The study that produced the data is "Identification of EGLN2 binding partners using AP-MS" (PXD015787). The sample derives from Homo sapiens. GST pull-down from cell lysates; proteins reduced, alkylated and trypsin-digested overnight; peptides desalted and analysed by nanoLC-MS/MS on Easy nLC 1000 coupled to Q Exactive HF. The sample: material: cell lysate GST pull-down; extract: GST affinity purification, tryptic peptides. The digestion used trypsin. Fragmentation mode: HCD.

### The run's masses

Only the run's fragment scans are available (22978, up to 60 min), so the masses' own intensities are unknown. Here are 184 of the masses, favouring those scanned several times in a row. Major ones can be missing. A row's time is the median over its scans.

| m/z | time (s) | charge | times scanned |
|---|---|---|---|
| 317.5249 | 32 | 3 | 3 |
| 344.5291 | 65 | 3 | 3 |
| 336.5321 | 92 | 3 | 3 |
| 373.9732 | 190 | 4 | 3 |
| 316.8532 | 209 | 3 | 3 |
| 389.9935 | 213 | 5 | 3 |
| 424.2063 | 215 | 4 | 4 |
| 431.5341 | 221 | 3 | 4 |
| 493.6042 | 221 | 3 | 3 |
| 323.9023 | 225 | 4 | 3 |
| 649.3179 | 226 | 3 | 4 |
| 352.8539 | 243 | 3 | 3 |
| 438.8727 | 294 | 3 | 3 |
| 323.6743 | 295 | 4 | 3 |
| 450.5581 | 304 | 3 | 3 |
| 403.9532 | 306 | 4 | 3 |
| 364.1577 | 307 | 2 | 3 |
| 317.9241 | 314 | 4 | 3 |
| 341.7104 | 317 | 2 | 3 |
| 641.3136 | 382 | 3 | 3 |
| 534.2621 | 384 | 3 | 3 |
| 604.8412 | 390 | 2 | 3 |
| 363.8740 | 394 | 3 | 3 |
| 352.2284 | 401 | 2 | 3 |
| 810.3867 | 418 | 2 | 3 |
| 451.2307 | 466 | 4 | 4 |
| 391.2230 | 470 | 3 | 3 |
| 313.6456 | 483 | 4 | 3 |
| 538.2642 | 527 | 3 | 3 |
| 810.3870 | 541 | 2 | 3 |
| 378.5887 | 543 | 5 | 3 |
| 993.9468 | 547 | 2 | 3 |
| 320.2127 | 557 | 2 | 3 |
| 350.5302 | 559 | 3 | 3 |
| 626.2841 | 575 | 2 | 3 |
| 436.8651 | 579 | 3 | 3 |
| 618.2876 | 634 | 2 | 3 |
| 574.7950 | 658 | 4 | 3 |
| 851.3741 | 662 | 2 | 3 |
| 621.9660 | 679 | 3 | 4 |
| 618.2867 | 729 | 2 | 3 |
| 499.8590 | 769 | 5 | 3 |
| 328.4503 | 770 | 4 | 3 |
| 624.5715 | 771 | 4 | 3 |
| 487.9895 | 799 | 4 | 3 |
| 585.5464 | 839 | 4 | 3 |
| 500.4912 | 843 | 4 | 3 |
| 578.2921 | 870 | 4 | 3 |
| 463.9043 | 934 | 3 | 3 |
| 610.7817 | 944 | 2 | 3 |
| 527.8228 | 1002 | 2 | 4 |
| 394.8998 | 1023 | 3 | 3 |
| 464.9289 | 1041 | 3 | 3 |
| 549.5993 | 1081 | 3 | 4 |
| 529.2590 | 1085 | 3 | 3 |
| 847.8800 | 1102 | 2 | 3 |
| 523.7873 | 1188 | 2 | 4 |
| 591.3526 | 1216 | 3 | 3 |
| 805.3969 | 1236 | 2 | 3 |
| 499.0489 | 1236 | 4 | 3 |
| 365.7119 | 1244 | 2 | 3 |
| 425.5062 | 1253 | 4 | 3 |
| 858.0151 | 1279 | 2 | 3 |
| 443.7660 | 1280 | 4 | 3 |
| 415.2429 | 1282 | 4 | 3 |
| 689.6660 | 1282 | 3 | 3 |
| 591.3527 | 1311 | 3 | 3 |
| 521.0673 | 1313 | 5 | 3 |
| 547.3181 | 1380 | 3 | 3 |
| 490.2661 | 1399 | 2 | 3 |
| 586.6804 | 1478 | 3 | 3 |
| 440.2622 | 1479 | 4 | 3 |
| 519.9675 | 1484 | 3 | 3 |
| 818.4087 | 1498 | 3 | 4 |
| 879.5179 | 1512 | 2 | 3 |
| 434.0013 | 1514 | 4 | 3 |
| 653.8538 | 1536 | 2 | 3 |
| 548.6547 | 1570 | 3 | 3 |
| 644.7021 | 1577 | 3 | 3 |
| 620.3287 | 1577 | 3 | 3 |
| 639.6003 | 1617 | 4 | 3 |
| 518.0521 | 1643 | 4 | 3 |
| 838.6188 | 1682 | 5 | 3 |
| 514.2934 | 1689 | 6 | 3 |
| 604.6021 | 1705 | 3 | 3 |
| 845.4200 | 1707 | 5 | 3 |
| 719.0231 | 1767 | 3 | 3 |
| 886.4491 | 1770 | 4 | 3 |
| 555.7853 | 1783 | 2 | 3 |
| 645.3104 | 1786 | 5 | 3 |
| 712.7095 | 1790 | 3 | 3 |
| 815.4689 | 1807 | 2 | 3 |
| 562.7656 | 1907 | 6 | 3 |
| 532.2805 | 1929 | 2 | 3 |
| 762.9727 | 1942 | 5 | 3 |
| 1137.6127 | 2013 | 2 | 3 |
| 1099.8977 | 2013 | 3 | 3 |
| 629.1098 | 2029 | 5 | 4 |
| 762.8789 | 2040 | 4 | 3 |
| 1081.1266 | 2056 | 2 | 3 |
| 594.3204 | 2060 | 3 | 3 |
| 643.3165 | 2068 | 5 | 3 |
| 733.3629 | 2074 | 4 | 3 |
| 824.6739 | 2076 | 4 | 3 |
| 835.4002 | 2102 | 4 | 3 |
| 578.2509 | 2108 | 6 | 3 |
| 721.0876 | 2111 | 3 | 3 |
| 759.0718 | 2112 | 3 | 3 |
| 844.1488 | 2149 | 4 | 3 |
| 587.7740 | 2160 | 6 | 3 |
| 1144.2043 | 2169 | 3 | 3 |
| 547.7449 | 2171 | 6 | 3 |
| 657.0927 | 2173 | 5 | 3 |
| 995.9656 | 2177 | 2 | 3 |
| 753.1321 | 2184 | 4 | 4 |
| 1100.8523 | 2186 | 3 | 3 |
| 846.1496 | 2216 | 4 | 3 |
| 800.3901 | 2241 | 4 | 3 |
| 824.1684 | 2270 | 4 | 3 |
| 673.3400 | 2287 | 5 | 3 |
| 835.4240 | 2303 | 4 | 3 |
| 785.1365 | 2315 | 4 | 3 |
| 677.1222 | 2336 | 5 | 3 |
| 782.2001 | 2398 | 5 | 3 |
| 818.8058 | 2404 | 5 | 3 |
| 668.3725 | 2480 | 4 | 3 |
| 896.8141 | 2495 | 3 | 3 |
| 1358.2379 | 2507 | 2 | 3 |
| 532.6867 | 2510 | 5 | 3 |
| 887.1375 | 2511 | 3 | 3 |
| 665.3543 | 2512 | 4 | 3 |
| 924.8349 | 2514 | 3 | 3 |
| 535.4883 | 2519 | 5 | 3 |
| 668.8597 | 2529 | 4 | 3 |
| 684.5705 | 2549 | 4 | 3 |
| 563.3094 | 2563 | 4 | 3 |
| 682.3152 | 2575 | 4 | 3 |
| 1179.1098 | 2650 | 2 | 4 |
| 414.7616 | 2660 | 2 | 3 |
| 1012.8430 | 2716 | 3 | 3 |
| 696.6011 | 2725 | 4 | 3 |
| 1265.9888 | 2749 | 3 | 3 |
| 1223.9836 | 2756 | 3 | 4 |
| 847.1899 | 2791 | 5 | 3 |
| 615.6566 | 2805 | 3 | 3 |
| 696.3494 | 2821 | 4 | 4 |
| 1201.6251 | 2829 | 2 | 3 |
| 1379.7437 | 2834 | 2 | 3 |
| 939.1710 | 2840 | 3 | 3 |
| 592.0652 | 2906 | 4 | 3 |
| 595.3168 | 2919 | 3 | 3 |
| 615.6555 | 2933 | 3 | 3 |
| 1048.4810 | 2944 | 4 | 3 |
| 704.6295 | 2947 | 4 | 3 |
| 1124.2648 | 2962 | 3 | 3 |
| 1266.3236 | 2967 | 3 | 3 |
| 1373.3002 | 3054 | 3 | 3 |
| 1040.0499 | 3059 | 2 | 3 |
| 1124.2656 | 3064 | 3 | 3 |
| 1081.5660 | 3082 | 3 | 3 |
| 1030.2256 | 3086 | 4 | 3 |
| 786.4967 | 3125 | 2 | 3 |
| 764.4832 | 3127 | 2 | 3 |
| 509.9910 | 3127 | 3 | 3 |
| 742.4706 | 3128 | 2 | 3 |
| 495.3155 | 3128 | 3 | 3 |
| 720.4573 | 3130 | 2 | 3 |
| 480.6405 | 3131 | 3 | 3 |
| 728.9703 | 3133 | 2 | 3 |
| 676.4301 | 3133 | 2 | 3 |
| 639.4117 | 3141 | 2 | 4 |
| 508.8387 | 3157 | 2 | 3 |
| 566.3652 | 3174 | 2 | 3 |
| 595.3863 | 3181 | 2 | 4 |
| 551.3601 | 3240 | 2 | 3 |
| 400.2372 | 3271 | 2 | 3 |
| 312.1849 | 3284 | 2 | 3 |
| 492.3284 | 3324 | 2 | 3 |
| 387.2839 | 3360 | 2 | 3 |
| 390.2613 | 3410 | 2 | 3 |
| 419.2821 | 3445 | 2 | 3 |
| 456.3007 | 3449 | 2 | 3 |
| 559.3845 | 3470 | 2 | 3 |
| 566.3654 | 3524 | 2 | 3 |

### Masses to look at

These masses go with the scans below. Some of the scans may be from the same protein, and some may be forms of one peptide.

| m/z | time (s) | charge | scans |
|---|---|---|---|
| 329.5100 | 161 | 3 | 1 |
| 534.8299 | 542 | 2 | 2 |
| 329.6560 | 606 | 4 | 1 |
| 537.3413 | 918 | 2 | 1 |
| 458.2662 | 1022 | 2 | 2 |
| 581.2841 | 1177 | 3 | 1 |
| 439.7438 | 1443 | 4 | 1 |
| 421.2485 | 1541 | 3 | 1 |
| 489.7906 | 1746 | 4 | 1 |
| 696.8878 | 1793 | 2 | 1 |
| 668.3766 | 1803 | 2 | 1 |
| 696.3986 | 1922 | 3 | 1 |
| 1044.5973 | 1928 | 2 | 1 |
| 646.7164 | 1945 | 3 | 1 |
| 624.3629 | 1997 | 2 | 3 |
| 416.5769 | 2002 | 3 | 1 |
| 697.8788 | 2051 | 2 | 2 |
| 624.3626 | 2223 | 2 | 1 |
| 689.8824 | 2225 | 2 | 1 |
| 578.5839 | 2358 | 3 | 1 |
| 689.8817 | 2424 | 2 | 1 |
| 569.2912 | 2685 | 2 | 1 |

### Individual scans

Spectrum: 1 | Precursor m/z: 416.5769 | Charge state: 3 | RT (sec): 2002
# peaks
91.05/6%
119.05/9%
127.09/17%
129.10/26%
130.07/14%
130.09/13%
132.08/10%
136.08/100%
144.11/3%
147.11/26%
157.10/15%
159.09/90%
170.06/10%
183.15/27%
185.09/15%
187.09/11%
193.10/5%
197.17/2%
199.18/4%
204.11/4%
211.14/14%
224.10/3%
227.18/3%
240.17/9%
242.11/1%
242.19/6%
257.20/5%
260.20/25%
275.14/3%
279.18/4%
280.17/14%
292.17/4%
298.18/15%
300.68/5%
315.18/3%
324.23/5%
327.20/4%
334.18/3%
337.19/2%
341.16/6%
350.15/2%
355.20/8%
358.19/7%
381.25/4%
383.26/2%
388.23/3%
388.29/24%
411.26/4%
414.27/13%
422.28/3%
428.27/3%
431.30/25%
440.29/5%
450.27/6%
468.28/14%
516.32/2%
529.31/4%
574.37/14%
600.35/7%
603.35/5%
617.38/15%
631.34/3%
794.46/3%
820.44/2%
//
Fragment assignments:
147.11	y1 +K
260.20	y2 +I
431.30	y3 +K(carb)
617.38	y4 +W
185.09	b2 +SP
298.18	b3 +I
411.26	b4 +L
468.28	b5 +G
631.34	b6 +Y
129.10	y1-18
130.09	y1-17
242.19	y2-18
414.27	y3-17
600.35	y4-17
300.68	y4-17^2
820.44	y6-17
280.17	b3-18
450.27	b5-18
157.10	a2
383.26	a4
440.29	a5
603.35	a6
183.15	internal PI-28
199.18	internal IL-28
211.14	internal PI
227.18	internal IL
324.23	internal PIL
334.18	internal LGY
350.15	internal YW
358.19	internal WK(carb)
381.25	internal PILG
136.08	Y immonium
159.09	W immonium
Best match: SPILGYWK(carb)IK 0.90
Source protein: Glutathione S-transferase class-mu 26 kDa isozyme (P08515, Schistosoma japonicum)

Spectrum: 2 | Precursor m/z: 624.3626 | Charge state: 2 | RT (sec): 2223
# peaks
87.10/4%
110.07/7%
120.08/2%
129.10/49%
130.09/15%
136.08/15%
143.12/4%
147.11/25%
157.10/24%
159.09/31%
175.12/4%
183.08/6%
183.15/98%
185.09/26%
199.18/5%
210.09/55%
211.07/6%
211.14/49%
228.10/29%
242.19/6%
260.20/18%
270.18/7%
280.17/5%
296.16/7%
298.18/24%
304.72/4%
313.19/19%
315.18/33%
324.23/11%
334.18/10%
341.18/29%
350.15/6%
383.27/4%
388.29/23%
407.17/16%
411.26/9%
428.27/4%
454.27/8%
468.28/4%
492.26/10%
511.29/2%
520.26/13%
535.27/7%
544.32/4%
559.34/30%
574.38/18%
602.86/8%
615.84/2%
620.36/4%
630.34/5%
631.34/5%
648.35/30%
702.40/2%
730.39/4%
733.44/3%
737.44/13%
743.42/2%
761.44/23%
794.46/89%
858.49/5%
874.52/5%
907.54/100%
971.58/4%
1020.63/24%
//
Fragment assignments:
147.11	y1 +K
260.20	y2 +I
388.29	y3 +K
574.38	y4 +W
737.44	y5 +Y
794.46	y6 +G
907.54	y7 +L
1020.63	y8 +I
559.34	y9^2 +P
228.10	b2 +(carb)-SP
341.18	b3 +I
454.27	b4 +L
511.29	b5 +G
129.10	y1-18
130.09	y1-17
242.19	y2-18
210.09	b2-18
313.19	a3
615.84	precursor-17^2
183.15	internal PI-28
211.14	internal PI
315.18	internal WK
324.23	internal PIL
334.18	internal LGY
350.15	internal YW
407.17	internal GYW
428.27	internal WKI
520.26	internal LGYW
535.27	internal GYWK
544.32	internal PILGY
730.39	internal PILGYW
136.08	Y immonium
159.09	W immonium
Best match: (carb)-SPILGYWKIK 0.90
Source protein: Glutathione S-transferase class-mu 26 kDa isozyme (P08515, Schistosoma japonicum)

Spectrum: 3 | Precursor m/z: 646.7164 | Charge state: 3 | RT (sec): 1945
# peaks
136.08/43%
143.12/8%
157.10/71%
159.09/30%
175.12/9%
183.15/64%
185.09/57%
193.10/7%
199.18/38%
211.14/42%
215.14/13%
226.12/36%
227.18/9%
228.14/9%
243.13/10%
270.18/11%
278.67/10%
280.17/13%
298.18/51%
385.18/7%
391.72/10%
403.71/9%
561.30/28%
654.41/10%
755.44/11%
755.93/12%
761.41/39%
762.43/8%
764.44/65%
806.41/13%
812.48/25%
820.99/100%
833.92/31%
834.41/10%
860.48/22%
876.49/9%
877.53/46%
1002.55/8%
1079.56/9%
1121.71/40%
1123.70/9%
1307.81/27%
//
Fragment assignments:
175.12	y1 +R
1121.71	y10
1307.81	y11 +W
654.41	y11^2
764.44	y13^2 +GY
820.99	y14^2 +L
877.53	y15^2 +I
185.09	b2 +SP
298.18	b3 +I
755.44	y13-18^2
755.93	y13-17^2
812.48	y14-17^2
280.17	b3-18
157.10	a2
270.18	a3
183.15	internal PI-28
199.18	internal IL-28
211.14	internal PI
226.12	internal QP
227.18	internal IL
228.14	internal VQ
136.08	Y immonium
159.09	W immonium
Best match: SPILGYWKIKGLVQPT(-h2o)R 0.35
Source protein: Glutathione S-transferase class-mu 26 kDa isozyme (P08515, Schistosoma japonicum), if the peptide is right

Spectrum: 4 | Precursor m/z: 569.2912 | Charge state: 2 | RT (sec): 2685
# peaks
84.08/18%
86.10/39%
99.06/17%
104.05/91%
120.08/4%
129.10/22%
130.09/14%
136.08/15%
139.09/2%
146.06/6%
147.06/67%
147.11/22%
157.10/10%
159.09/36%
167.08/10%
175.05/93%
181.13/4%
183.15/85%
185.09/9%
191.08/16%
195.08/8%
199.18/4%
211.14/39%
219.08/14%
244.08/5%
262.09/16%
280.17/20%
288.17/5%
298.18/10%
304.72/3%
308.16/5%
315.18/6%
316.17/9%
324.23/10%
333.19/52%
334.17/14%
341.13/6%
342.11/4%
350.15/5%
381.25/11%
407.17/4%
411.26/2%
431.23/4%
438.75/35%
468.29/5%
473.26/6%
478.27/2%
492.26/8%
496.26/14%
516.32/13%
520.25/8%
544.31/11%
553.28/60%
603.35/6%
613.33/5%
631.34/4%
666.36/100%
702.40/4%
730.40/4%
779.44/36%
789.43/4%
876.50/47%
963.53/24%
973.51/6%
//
Fragment assignments:
147.11	y1 +K
333.19	y2 +W
496.26	y3 +Y
553.28	y4 +G
666.36	y5 +L
779.44	y6 +I
876.50	y7 +P
438.75	y7^2
963.53	y8 +S
175.05	b1 +(carb)-M
262.09	b2 +S
129.10	y1-18
130.09	y1-17
315.18	y2-18
316.17	y2-17
473.26	y8-18^2
244.08	b2-18
341.13	b3-18
147.06	a1
157.10	internal SP-28
167.08	internal SP-18
183.15	internal PI-28
185.09	internal SP
211.14	internal PI
324.23	internal PIL
334.17	internal LGY
350.15	internal YW
381.25	internal PILG
407.17	internal GYW
411.26	internal SPIL
520.25	internal LGYW
544.31	internal PILGY
730.40	internal PILGYW
84.08	K-17 immonium
86.10	L/I immonium
104.05	M immonium
136.08	Y immonium
159.09	W immonium
Best match: (carb)-MSPILGYWK 0.90
Source protein: Glutathione S-transferase class-mu 26 kDa isozyme (P08515, Schistosoma japonicum)

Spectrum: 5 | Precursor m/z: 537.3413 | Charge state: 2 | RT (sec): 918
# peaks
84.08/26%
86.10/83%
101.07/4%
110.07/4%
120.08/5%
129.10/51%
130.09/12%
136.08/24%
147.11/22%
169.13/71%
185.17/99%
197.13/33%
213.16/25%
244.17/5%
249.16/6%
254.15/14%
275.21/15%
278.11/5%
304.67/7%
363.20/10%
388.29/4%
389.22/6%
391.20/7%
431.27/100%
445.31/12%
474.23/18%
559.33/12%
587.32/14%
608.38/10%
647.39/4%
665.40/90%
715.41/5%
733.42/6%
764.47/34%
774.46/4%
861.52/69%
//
Fragment assignments:
147.11	y1 +K
275.21	y2 +K
388.29	y3 +I
445.31	y4 +G
608.38	y5 +Y
665.40	y6 +G
764.47	y7 +V
861.52	y8 +P
431.27	y8^2
213.16	b2 +LV
129.10	y1-18
130.09	y1-17
185.17	a2
169.13	internal VP-28
197.13	internal VP
254.15	internal PVG
278.11	internal GYG
391.20	internal GYGI
474.23	internal PVGYG
587.32	internal PVGYGI
84.08	K-17 immonium
86.10	L/I immonium
136.08	Y immonium
Best match: LVPVGYGIKK 0.99
Source protein: Elongation factor 1-beta (EEF1B2, P24534)

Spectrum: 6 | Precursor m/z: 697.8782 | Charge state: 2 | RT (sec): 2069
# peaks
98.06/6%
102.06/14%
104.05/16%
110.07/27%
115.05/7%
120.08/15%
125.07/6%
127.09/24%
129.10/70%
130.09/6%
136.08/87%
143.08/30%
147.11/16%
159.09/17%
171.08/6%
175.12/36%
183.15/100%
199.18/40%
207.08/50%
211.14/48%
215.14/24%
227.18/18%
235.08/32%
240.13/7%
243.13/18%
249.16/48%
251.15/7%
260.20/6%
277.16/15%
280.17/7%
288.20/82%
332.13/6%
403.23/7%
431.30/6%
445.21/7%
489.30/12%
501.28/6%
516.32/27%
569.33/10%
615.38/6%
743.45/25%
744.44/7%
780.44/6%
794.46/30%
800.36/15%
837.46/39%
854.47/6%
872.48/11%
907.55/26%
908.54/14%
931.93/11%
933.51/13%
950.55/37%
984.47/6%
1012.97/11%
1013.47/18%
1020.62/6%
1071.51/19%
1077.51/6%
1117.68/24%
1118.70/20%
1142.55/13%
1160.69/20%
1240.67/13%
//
Relative to scan 1, the neutral mass is about 147.03 Da heavier. Recurring here: scan 1's y1, y2 and y3. Moved by the same mass: that scan's b2 to 332.13 (b3 here), b3 to 445.21 (b4 here).
Fragment assignments:
147.11	y1 +K
260.20	y2 +I
431.30	y3 +K(carb)
780.44	y5 +YW
837.46	y6 +G
950.55	y7 +L
1160.69	y9 +PI
235.08	b2 +M(ox)S
332.13	b3 +P
445.21	b4 +I
129.10	y1-18
130.09	y1-17
933.51	y7-17
171.08	b2-64
207.08	a2
104.05	M immonium
136.08	Y immonium
159.09	W immonium
Best match: M(ox)SPILGYWK(carb)IK 0.90
Source protein: Glutathione S-transferase class-mu 26 kDa isozyme (P08515, Schistosoma japonicum)

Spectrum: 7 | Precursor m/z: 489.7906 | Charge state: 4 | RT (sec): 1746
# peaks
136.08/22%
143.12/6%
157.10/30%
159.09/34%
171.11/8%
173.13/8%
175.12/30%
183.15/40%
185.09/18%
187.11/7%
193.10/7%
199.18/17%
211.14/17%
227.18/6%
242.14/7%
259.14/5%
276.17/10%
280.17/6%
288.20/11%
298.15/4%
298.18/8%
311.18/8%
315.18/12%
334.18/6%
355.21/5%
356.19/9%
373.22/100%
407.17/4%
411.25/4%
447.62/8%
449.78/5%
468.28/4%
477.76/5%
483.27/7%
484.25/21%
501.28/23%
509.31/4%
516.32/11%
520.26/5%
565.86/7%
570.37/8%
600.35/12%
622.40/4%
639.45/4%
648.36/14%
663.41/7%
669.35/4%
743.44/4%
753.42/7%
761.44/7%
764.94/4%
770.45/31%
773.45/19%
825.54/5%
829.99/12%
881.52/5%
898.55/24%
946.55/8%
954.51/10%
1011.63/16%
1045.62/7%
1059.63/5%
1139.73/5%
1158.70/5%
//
Compared with scan 1, the neutral mass is about 708.42 Da heavier. The peaks in common include scan 1's b2, b3 and b5. Shifted by that mass: scan 1's y3 to 1139.73 (y10 here).
Fragment assignments:
175.12	y1 +R
276.17	y2 +T
373.22	y3 +P
187.11	y3^2
501.28	y4 +Q
600.35	y5 +V
770.45	y7 +GL
898.55	y8 +K
449.78	y8^2
1011.63	y9 +I
1139.73	y10 +K
570.37	y10^2
663.41	y11^2 +W
773.45	y13^2 +GY
829.99	y14^2 +L
185.09	b2 +SP
298.18	b3 +I
468.28	b5 +LG
259.14	y2-17
355.21	y3-18
356.19	y3-17
483.27	y4-18
484.25	y4-17
242.14	y4-18^2
753.42	y7-17
881.52	y8-17
764.94	y13-17^2
280.17	b3-18
157.10	a2
143.12	internal LG-28
171.11	internal LG
183.15	internal PI-28
199.18	internal IL-28
211.14	internal PI
227.18	internal IL
315.18	internal WK
334.18	internal LGY
407.17	internal GYW
520.26	internal LGYW
136.08	Y immonium
159.09	W immonium
Best match: SPILGYWKIKGLVQPTR 0.99
Source protein: Glutathione S-transferase class-mu 26 kDa isozyme (P08515, Schistosoma japonicum)

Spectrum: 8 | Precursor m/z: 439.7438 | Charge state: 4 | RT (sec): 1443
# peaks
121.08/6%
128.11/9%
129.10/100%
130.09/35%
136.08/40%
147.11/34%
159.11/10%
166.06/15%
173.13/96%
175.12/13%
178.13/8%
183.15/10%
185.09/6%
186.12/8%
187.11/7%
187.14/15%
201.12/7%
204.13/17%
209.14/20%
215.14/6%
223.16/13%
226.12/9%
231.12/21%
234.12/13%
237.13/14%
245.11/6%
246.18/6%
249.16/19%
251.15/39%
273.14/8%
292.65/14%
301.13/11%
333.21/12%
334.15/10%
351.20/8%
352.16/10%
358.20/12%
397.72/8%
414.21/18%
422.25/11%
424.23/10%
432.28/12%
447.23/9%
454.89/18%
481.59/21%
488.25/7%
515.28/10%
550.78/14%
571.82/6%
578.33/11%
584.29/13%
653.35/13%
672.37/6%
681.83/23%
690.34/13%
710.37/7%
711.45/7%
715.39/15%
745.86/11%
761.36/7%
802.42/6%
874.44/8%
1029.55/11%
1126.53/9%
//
Fragment assignments:
147.11	y1 +K
204.13	y2 +G
351.20	y3 +F
578.33	y5 +NL
715.39	y6 +H
358.20	y6^2
422.25	y7^2 +K
1029.55	y9 +AD
515.28	y9^2
571.82	y10^2 +I
653.35	y11^2 +Y
481.59	y12^3 +H
201.12	b2 +SI
129.10	y1-18
130.09	y1-17
186.12	y2-18
187.11	y2-17
173.13	a2
414.21	internal LHY
136.08	Y immonium
Best match: SILHYIADKHNLFGK 0.99
Source protein: Glutathione S-transferase A4 (GSTA4, O15217)

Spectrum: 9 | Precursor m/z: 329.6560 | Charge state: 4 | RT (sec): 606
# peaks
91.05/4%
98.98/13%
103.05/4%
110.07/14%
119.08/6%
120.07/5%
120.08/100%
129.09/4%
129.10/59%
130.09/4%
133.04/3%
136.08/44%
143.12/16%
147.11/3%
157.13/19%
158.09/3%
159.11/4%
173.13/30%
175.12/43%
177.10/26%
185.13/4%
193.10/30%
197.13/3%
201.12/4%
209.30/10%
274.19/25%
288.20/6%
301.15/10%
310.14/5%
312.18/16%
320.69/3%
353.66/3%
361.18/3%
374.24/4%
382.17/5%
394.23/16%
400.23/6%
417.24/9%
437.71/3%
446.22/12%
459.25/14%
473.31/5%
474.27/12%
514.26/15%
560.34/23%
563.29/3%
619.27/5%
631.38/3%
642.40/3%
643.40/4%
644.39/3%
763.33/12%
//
Fragment assignments:
175.12	y1 +R
312.18	y2 +H
459.25	y3 +F
619.27	y4 +C(cam)
310.14	y4^2
353.66	y5^2 +S
763.33	y6 +G
382.17	y6^2
446.22	y7^2 +K
158.09	y1-17
437.71	y7-17^2
177.10	a2
110.07	H immonium
120.08	F immonium
133.04	C(cam) immonium
136.08	Y immonium
Best match: GFGYKGSC(cam)FHR 0.99
Source protein: Peptidyl-prolyl cis-trans isomerase A (PPIA, P62937)

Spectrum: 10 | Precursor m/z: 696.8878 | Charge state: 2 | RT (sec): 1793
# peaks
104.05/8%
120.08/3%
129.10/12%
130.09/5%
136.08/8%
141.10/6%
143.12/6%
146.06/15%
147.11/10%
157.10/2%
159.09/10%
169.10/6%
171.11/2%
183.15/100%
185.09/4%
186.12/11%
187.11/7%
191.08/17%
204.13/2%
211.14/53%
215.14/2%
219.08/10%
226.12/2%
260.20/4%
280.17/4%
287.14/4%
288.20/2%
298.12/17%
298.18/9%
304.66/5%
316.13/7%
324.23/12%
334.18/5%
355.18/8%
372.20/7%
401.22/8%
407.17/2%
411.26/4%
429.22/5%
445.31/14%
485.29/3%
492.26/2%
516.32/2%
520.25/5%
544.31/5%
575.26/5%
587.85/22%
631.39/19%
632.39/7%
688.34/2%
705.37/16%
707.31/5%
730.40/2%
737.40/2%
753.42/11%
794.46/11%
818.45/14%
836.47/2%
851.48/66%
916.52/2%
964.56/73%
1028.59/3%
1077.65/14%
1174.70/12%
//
Fragment assignments:
147.11	y1 +K
260.20	y2 +I
445.31	y3 +K(cam)
631.39	y4 +W
794.46	y5 +Y
851.48	y6 +G
964.56	y7 +L
1077.65	y8 +I
1174.70	y9 +P
587.85	y9^2
219.08	b2 +MS
316.13	b3 +P
429.22	b4 +I
129.10	y1-18
130.09	y1-17
298.12	b3-18
191.08	a2
401.22	a4
143.12	internal LG-28
157.10	internal SP-28
171.11	internal LG
183.15	internal PI-28
185.09	internal SP
211.14	internal PI
280.17	internal SPI-18
298.18	internal SPI
324.23	internal PIL
334.18	internal LGY
372.20	internal WK(cam)
407.17	internal GYW
411.26	internal SPIL
485.29	internal WK(cam)I
520.25	internal LGYW
544.31	internal PILGY
730.40	internal PILGYW
104.05	M immonium
136.08	Y immonium
159.09	W immonium
Best match: MSPILGYWK(cam)IK 0.90
Source protein: Glutathione S-transferase class-mu 26 kDa isozyme (P08515, Schistosoma japonicum)

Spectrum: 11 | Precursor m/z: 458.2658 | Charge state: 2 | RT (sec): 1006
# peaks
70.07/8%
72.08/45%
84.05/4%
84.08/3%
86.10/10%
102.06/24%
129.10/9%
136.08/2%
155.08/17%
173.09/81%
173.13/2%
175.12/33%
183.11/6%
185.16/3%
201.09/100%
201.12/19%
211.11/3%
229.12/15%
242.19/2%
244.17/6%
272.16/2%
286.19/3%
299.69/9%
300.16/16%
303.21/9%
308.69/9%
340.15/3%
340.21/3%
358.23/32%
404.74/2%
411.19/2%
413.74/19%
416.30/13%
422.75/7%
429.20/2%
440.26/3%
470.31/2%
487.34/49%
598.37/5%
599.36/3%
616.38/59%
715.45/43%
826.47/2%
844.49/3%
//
Fragment assignments:
303.21	y2 +RK
487.34	y4 +LA
244.17	y4^2
616.38	y5 +E
308.69	y5^2
715.45	y6 +V
358.23	y6^2
201.09	b2 +EA
300.16	b3 +V
429.20	b4 +E
129.10	y1-18
286.19	y2-17
470.31	y4-17
598.37	y5-18
299.69	y5-18^2
411.19	b4-18
102.06	a1
173.09	a2
272.16	a3
211.11	internal VE-18
229.12	internal VE
72.08	V immonium
84.05	E-18 immonium
84.08	K-17 immonium
86.10	L/I immonium
Best match: EAVELARK 0.40 or AEVELARK 0.30
Source protein: E3 ubiquitin-protein ligase TRIM17 (TRIM17, Q9Y577), if the peptide is right

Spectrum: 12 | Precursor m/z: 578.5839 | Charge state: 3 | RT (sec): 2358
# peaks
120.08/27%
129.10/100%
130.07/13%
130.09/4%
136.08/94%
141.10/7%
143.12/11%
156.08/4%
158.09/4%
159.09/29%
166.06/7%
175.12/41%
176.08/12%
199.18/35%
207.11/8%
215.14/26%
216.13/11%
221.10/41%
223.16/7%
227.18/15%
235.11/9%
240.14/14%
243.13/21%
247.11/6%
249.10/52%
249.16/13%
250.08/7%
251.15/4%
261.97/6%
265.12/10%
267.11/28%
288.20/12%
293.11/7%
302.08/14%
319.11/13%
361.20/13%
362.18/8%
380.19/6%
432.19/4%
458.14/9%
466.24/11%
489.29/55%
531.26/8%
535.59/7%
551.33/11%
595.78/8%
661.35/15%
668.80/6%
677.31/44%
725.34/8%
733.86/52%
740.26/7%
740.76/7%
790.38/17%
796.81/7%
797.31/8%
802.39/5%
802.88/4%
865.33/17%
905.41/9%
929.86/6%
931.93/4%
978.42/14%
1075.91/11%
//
Fragment assignments: no ion series assigned
Best match: unidentified

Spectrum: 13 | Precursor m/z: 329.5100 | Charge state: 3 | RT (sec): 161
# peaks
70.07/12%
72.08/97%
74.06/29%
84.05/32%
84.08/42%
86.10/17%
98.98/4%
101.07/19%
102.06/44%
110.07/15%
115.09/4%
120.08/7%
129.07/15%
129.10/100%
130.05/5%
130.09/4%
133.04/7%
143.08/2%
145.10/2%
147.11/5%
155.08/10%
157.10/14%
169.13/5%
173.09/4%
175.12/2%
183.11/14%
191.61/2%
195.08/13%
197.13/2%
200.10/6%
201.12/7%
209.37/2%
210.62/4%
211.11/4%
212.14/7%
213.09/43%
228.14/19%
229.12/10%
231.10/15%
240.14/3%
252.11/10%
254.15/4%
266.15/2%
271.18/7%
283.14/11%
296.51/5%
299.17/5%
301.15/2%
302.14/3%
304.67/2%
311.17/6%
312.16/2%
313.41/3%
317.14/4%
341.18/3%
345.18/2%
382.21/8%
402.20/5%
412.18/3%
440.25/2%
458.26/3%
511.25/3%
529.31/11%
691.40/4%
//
Fragment assignments:
147.11	y1 +K
74.06	y1^2
197.13	b2 +VP
254.15	b3 +G
382.21	b4 +Q
511.25	b5 +E
129.10	y1-18
130.09	y1-17
458.26	y4-18
169.13	a2
283.14	internal PGQ
412.18	internal PGQE
70.07	P immonium
72.08	V immonium
84.05	E-18 immonium
84.08	K-17 immonium
101.07	Q immonium
102.06	E immonium
Best match: VPGQEETVK 0.90
Source protein: Ubiquitin carboxyl-terminal hydrolase 9X (USP9X, Q93008)

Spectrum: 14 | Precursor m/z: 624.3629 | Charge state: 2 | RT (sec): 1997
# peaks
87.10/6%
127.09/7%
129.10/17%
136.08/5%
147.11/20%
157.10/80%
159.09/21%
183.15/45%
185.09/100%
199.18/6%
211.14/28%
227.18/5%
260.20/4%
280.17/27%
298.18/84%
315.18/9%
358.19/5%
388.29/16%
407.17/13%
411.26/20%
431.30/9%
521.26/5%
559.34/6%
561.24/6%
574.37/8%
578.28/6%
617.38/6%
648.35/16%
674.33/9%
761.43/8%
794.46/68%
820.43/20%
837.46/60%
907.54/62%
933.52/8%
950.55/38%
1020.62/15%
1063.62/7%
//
Same neutral mass as scan 1, at another charge and at about the same time. The peaks in common include that scan's b2, b3, b4, y1, y2, y3 and y4.
Fragment assignments:
147.11	y1 +K
260.20	y2 +I
431.30	y3 +K(carb)
617.38	y4 +W
837.46	y6 +GY
950.55	y7 +L
1063.62	y8 +I
185.09	b2 +SP
298.18	b3 +I
411.26	b4 +L
129.10	y1-18
820.43	y6-17
933.52	y7-17
280.17	b3-18
157.10	a2
183.15	internal PI-28
199.18	internal IL-28
211.14	internal PI
227.18	internal IL
358.19	internal WK(carb)
407.17	internal GYW
578.28	internal GYWK(carb)
136.08	Y immonium
159.09	W immonium
Best match: SPILGYWK(carb)IK 0.80
Source protein: Glutathione S-transferase class-mu 26 kDa isozyme (P08515, Schistosoma japonicum), if the peptide is right

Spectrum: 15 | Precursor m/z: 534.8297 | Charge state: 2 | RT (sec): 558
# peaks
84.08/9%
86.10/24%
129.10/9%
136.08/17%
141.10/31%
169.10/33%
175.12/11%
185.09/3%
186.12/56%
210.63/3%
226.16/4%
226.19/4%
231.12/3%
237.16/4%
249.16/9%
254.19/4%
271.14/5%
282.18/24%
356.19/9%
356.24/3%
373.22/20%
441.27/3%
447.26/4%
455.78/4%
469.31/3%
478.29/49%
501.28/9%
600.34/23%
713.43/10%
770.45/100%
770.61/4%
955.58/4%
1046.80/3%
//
Compared with scan 7, the neutral mass is about 887.49 Da lighter. Recurring here: that scan's y1, y3, y4, y5 and y7.
Fragment assignments:
175.12	y1 +R
373.22	y3 +PT
501.28	y4 +Q
600.34	y5 +V
713.43	y6 +L
770.45	y7 +G
955.58	y8 +K(cam)
478.29	y8^2
356.24	b3 +IK(cam)G
469.31	b4 +L
356.19	y3-17
282.18	b2-17
226.16	b4-18^2
86.10	L/I immonium
Best match: IK(cam)GLVQPTR 0.90
Source protein: Glutathione S-transferase class-mu 26 kDa isozyme (P08515, Schistosoma japonicum)

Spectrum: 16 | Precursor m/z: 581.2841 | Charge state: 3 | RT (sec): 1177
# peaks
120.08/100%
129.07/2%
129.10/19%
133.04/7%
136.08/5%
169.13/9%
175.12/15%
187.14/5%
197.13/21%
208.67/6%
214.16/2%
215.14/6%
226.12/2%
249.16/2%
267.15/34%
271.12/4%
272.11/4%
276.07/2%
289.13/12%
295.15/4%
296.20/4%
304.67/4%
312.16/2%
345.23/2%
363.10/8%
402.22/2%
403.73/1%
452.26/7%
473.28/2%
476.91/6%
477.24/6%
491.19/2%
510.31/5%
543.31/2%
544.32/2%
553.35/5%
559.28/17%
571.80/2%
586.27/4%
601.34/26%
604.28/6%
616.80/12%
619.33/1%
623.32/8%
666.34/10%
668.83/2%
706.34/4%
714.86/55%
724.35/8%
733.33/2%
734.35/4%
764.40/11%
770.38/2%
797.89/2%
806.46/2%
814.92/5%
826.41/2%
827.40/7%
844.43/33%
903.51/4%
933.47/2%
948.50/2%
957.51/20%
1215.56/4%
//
Fragment assignments:
175.12	y1 +R
345.23	y3 +GI
473.28	y4 +Q
544.32	y5 +A
601.34	y6 +G
844.43	y8 +QN(deam)
957.51	y9 +I
543.31	y10^2 +K
623.32	y11^2 +C(cam)
724.35	y13^2 +SD
797.89	y14^2 +F
295.15	b2 +FF
827.40	y8-17
267.15	a2
129.07	internal GA
276.07	internal DC(cam)
289.13	internal C(cam)K
363.10	internal SDC(cam)
402.22	internal C(cam)KI
491.19	internal SDC(cam)K
120.08	F immonium
133.04	C(cam) immonium
Best match: FFSDC(cam)KIQN(deam)GAQGIR 0.98
Source protein: Heterogeneous nuclear ribonucleoprotein H (HNRNPH1, P31943)

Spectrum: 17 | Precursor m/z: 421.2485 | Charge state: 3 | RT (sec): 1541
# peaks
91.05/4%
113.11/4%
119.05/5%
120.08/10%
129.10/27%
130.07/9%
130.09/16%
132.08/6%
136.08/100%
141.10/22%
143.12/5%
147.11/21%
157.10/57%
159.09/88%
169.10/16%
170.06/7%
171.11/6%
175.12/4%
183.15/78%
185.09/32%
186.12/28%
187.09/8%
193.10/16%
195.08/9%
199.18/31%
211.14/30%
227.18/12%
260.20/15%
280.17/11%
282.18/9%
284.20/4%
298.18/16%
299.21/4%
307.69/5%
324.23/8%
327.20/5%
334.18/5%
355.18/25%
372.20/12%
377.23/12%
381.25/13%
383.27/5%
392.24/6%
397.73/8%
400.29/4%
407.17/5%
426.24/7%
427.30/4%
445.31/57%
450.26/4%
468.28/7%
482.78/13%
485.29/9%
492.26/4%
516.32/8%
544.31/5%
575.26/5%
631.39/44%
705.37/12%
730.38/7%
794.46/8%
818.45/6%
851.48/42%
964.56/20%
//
Against scan 2, the neutral mass is about 14.01 Da heavier. The peaks in common include scan 2's y1 and y2. Shifted by that mass: scan 2's b4 to 468.28 (b5 here).
Fragment assignments:
147.11	y1 +K
260.20	y2 +I
445.31	y3 +K(cam)
631.39	y4 +W
794.46	y5 +Y
397.73	y5^2
851.48	y6 +G
426.24	y6^2
964.56	y7 +L
482.78	y7^2
392.24	y9^3 +PI
185.09	b2 +SP
298.18	b3 +I
468.28	b5 +LG
129.10	y1-18
130.09	y1-17
427.30	y3-18
307.69	y4-17^2
280.17	b3-18
157.10	a2
143.12	internal LG-28
171.11	internal LG
183.15	internal PI-28
199.18	internal IL-28
211.14	internal PI
227.18	internal IL
284.20	internal ILG
299.21	internal K(cam)I
324.23	internal PIL
334.18	internal LGY
372.20	internal WK(cam)
381.25	internal PILG
407.17	internal GYW
485.29	internal WK(cam)I
544.31	internal PILGY
136.08	Y immonium
159.09	W immonium
Best match: SPILGYWK(cam)IK 0.90
Source protein: Glutathione S-transferase class-mu 26 kDa isozyme (P08515, Schistosoma japonicum)

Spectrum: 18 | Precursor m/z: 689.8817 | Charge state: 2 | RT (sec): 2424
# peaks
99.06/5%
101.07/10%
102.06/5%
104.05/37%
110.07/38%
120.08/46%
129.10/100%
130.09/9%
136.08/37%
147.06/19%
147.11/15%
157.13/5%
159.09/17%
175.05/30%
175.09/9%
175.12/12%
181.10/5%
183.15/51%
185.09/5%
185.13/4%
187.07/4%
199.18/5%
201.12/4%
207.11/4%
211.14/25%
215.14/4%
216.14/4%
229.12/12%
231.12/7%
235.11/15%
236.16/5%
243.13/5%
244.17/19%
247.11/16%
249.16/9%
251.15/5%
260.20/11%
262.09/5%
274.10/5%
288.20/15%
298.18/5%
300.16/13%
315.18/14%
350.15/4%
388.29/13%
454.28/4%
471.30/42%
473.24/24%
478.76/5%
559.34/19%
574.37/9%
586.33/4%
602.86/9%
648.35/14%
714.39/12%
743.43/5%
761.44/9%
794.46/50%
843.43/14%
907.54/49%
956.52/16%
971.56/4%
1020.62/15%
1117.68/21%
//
Against scan 2, the neutral mass is about 131.04 Da heavier. Recurring here: scan 2's y1, y2, y3, y4, y6, y7, y8 and y9^2.
Fragment assignments:
147.11	y1 +K
260.20	y2 +I
388.29	y3 +K
574.37	y4 +W
794.46	y6 +GY
907.54	y7 +L
454.28	y7^2
1020.62	y8 +I
1117.68	y9 +P
559.34	y9^2
602.86	y10^2 +S
175.05	b1 +(carb)-M
262.09	b2 +S
129.10	y1-18
130.09	y1-17
147.06	a1
298.18	internal SPI
104.05	M immonium
136.08	Y immonium
159.09	W immonium
Best match: (carb)-MSPILGYWKIK 0.85
Source protein: Glutathione S-transferase class-mu 26 kDa isozyme (P08515, Schistosoma japonicum)

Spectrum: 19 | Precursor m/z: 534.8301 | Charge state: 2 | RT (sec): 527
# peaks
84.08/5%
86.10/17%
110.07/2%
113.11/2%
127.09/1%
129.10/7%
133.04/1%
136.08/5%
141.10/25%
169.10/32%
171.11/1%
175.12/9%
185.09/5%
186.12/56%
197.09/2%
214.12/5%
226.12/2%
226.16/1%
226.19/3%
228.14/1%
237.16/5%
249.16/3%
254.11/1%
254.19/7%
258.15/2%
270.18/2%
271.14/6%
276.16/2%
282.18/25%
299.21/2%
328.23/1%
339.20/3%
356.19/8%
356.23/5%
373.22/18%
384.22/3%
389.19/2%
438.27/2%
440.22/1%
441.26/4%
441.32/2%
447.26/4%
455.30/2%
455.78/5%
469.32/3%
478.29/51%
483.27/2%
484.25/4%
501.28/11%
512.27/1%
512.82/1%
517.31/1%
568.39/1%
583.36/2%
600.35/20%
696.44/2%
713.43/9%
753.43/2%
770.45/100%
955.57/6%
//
Same precursor as scan 15. Recurring here: scan 15's y1, y3, y4, y5, y6, y7, y8 and y8^2.
Fragment assignments:
175.12	y1 +R
373.22	y3 +PT
501.28	y4 +Q
600.35	y5 +V
713.43	y6 +L
770.45	y7 +G
955.57	y8 +K(cam)
478.29	y8^2
299.21	b2 +IK(cam)
356.23	b3 +G
469.32	b4 +L
568.39	b5 +V
696.44	b6 +Q
356.19	y3-17
483.27	y4-18
484.25	y4-17
753.43	y7-17
282.18	b2-17
339.20	b3-17
226.16	b4-18^2
328.23	a3
441.32	a4
171.11	internal GL
226.12	internal QP
228.14	internal VQ
270.18	internal GLV
438.27	internal LVQP
455.30	internal K(cam)GLV
86.10	L/I immonium
Best match: IK(cam)GLVQPTR 0.75
Source protein: Glutathione S-transferase class-mu 26 kDa isozyme (P08515, Schistosoma japonicum), if the peptide is right

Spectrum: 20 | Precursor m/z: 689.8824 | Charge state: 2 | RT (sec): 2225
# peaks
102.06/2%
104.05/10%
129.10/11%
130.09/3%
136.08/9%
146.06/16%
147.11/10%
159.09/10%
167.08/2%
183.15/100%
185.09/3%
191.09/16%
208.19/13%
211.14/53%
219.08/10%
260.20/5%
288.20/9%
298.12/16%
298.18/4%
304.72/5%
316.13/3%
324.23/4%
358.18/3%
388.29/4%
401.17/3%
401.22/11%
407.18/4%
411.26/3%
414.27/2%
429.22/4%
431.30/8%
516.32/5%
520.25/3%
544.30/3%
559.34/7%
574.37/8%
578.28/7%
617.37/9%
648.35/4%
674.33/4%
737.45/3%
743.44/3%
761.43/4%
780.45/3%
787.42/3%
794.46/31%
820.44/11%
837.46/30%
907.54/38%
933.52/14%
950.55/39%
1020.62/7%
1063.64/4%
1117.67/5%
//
Relative to scan 10, this peptide measures about 14.01 Da lighter. The peaks in common include that scan's b2, b3, b4, y1 and y2. Shifted by that mass: scan 10's y3 to 431.30, y4 to 617.37, y5 to 780.45, y6 to 837.46, y7 to 950.55.
Fragment assignments:
147.11	y1 +K
260.20	y2 +I
431.30	y3 +K(carb)
617.37	y4 +W
780.45	y5 +Y
837.46	y6 +G
950.55	y7 +L
1063.64	y8 +I
219.08	b2 +MS
316.13	b3 +P
429.22	b4 +I
129.10	y1-18
130.09	y1-17
414.27	y3-17
820.44	y6-17
933.52	y7-17
298.12	b3-18
191.09	a2
401.22	a4
298.18	internal SPI
324.23	internal PIL
411.26	internal SPIL
520.25	internal LGYW
578.28	internal GYWK(carb)
104.05	M immonium
136.08	Y immonium
159.09	W immonium
Best match: MSPILGYWK(carb)IK 0.90
Source protein: Glutathione S-transferase class-mu 26 kDa isozyme (P08515, Schistosoma japonicum)

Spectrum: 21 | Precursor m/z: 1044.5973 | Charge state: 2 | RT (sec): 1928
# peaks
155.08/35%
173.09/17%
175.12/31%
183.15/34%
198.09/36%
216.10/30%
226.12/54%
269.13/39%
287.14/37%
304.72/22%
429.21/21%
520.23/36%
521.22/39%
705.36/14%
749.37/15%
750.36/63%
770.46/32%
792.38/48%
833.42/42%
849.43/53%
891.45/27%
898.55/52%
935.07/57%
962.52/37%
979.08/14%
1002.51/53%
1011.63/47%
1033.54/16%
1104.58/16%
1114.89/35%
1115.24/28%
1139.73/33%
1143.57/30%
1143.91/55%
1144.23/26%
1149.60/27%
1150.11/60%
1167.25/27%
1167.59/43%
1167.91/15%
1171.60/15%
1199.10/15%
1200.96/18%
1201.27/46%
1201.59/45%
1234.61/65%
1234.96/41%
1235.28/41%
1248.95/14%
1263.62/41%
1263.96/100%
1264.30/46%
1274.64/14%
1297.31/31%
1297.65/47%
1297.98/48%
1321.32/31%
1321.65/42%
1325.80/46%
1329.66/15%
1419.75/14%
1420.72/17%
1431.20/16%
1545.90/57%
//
Fragment assignments:
175.12	y1 +R
770.46	y7
898.55	y8 +K
1011.63	y9 +I
1139.73	y10 +K
1325.80	y11 +W
1545.90	y13 +GY
935.07	y16^2 +PIL
429.21	b4
Best match: MSPILGYWKIKGLVQPTR as its M+1 isotope 0.99
Source protein: Glutathione S-transferase class-mu 26 kDa isozyme (P08515, Schistosoma japonicum)

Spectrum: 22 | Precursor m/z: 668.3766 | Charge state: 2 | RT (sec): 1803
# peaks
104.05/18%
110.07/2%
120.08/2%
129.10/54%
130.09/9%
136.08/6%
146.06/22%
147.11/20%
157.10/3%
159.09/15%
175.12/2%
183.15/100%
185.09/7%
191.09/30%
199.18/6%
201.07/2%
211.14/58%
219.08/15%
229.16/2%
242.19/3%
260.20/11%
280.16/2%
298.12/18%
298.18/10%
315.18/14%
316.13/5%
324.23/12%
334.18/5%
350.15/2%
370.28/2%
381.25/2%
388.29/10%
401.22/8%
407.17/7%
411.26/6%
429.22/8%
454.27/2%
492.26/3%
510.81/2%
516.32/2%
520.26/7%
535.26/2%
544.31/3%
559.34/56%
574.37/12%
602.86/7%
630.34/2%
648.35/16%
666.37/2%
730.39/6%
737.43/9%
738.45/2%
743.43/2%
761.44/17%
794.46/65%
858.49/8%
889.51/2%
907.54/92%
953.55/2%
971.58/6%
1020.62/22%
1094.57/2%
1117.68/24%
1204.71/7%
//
Compared with scan 10, the neutral mass is about 57.02 Da lighter. Recurring here: that scan's b2, b3, b4, y1 and y2. Shifted by that mass: scan 10's y3 to 388.29, y4 to 574.37, y5 to 737.43, y6 to 794.46, y7 to 907.54.
Fragment assignments:
147.11	y1 +K
260.20	y2 +I
388.29	y3 +K
574.37	y4 +W
737.43	y5 +Y
794.46	y6 +G
907.54	y7 +L
454.27	y7^2
1020.62	y8 +I
510.81	y8^2
1117.68	y9 +P
559.34	y9^2
1204.71	y10 +S
602.86	y10^2
219.08	b2 +MS
316.13	b3 +P
429.22	b4 +I
129.10	y1-18
130.09	y1-17
242.19	y2-18
370.28	y3-18
201.07	b2-18
298.12	b3-18
191.09	a2
401.22	a4
157.10	internal SP-28
183.15	internal PI-28
185.09	internal SP
211.14	internal PI
315.18	internal WK
324.23	internal PIL
334.18	internal LGY
350.15	internal YW
381.25	internal PILG
407.17	internal GYW
411.26	internal SPIL
520.26	internal LGYW
535.26	internal GYWK
544.31	internal PILGY
730.39	internal PILGYW
104.05	M immonium
136.08	Y immonium
159.09	W immonium
Best match: MSPILGYWKIK 0.99
Source protein: Glutathione S-transferase class-mu 26 kDa isozyme (P08515, Schistosoma japonicum)

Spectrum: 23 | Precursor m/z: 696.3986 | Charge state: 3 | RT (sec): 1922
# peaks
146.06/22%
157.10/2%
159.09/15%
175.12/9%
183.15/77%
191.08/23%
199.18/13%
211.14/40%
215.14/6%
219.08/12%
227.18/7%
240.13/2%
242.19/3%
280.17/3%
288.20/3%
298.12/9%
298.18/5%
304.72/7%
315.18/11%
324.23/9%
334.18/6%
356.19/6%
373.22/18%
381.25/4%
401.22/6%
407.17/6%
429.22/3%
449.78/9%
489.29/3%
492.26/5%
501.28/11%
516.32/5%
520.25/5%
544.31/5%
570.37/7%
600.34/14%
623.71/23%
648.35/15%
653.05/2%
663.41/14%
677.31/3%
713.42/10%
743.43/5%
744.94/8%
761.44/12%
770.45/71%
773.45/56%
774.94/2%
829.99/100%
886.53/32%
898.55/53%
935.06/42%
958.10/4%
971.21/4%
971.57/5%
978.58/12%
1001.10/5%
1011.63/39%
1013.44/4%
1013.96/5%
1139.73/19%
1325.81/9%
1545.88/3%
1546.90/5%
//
Against scan 7, this peptide measures about 131.04 Da heavier. Shared peaks include scan 7's y8, y8^2, y9, y10, y10^2, y11^2, y13^2 and y14^2. Moved by the same mass: that scan's b3 to 429.22 (b4 here).
Fragment assignments:
175.12	y1 +R
373.22	y3 +PT
501.28	y4 +Q
600.34	y5 +V
713.42	y6 +L
770.45	y7 +G
898.55	y8 +K
449.78	y8^2
1011.63	y9 +I
1139.73	y10 +K
570.37	y10^2
1325.81	y11 +W
663.41	y11^2
744.94	y12^2 +Y
1545.88	y13 +G
773.45	y13^2
829.99	y14^2 +L
886.53	y15^2 +I
935.06	y16^2 +P
623.71	y16^3
978.58	y17^2 +S
219.08	b2 +MS
429.22	b4 +PI
356.19	y3-17
298.12	b3-18
191.08	a2
401.22	a4
183.15	internal PI-28
199.18	internal IL-28
211.14	internal PI
227.18	internal IL
242.19	internal KI
280.17	internal SPI-18
298.18	internal SPI
315.18	internal WK
324.23	internal PIL
334.18	internal LGY
381.25	internal PILG
407.17	internal GYW
520.25	internal LGYW
544.31	internal PILGY
159.09	W immonium
Best match: MSPILGYWKIKGLVQPTR 0.99
Source protein: Glutathione S-transferase class-mu 26 kDa isozyme (P08515, Schistosoma japonicum)

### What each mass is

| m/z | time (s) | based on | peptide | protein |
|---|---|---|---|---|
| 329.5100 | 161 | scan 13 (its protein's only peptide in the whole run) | VPGQEETVK | USP9X (rests on one peptide) |
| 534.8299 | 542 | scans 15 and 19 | IK(cam)GLVQPTR | Glutathione S-transferase class-mu 26 kDa isozyme (P08515) |
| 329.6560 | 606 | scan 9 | GFGYKGSC(cam)FHR | PPIA |
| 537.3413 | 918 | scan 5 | LVPVGYGIKK | EEF1B2 |
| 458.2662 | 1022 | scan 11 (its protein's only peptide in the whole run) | EAVELARK (only a guess) | TRIM17, if the peptide is right (rests on one peptide) |
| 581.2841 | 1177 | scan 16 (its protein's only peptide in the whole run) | FFSDC(cam)KIQN(deam)GAQGIR | HNRNPH1 (rests on one peptide) |
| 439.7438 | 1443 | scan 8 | SILHYIADKHNLFGK | GSTA4 |
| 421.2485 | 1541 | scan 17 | SPILGYWK(cam)IK | Glutathione S-transferase class-mu 26 kDa isozyme (P08515) |
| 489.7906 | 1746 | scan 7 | SPILGYWKIKGLVQPTR | Glutathione S-transferase class-mu 26 kDa isozyme (P08515) |
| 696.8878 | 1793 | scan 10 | MSPILGYWK(cam)IK | Glutathione S-transferase class-mu 26 kDa isozyme (P08515) |
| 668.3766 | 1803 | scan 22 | MSPILGYWKIK | Glutathione S-transferase class-mu 26 kDa isozyme (P08515) |
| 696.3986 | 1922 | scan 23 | MSPILGYWKIKGLVQPTR | Glutathione S-transferase class-mu 26 kDa isozyme (P08515) |
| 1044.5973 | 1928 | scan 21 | MSPILGYWKIKGLVQPTR as its M+1 isotope | Glutathione S-transferase class-mu 26 kDa isozyme (P08515) |
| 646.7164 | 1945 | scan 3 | SPILGYWKIKGLVQPT(-h2o)R (only a guess) | Glutathione S-transferase class-mu 26 kDa isozyme (P08515), if the peptide is right |
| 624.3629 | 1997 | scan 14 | SPILGYWK(carb)IK (uncertain) | Glutathione S-transferase class-mu 26 kDa isozyme (P08515), if the peptide is right |
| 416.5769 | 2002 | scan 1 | SPILGYWK(carb)IK | Glutathione S-transferase class-mu 26 kDa isozyme (P08515) |
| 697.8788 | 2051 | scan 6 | M(ox)SPILGYWK(carb)IK | Glutathione S-transferase class-mu 26 kDa isozyme (P08515) |
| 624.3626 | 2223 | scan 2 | (carb)-SPILGYWKIK | Glutathione S-transferase class-mu 26 kDa isozyme (P08515) |
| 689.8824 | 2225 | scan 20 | MSPILGYWK(carb)IK | Glutathione S-transferase class-mu 26 kDa isozyme (P08515) |
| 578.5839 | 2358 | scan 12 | unknown | - |
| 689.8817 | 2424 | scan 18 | (carb)-MSPILGYWKIK | Glutathione S-transferase class-mu 26 kDa isozyme (P08515) |
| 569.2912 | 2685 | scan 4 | (carb)-MSPILGYWK | Glutathione S-transferase class-mu 26 kDa isozyme (P08515) |

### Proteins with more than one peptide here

- Scans 1, 2, 4, 6, 7, 10, 15, 17, 18, 20, 21, 22 and 23: 6 peptides of Glutathione S-transferase class-mu 26 kDa isozyme (P08515, Schistosoma japonicum). These scans cover residues 1-18 of its 218 residues. Scans 3, 14 and 19 may belong here too.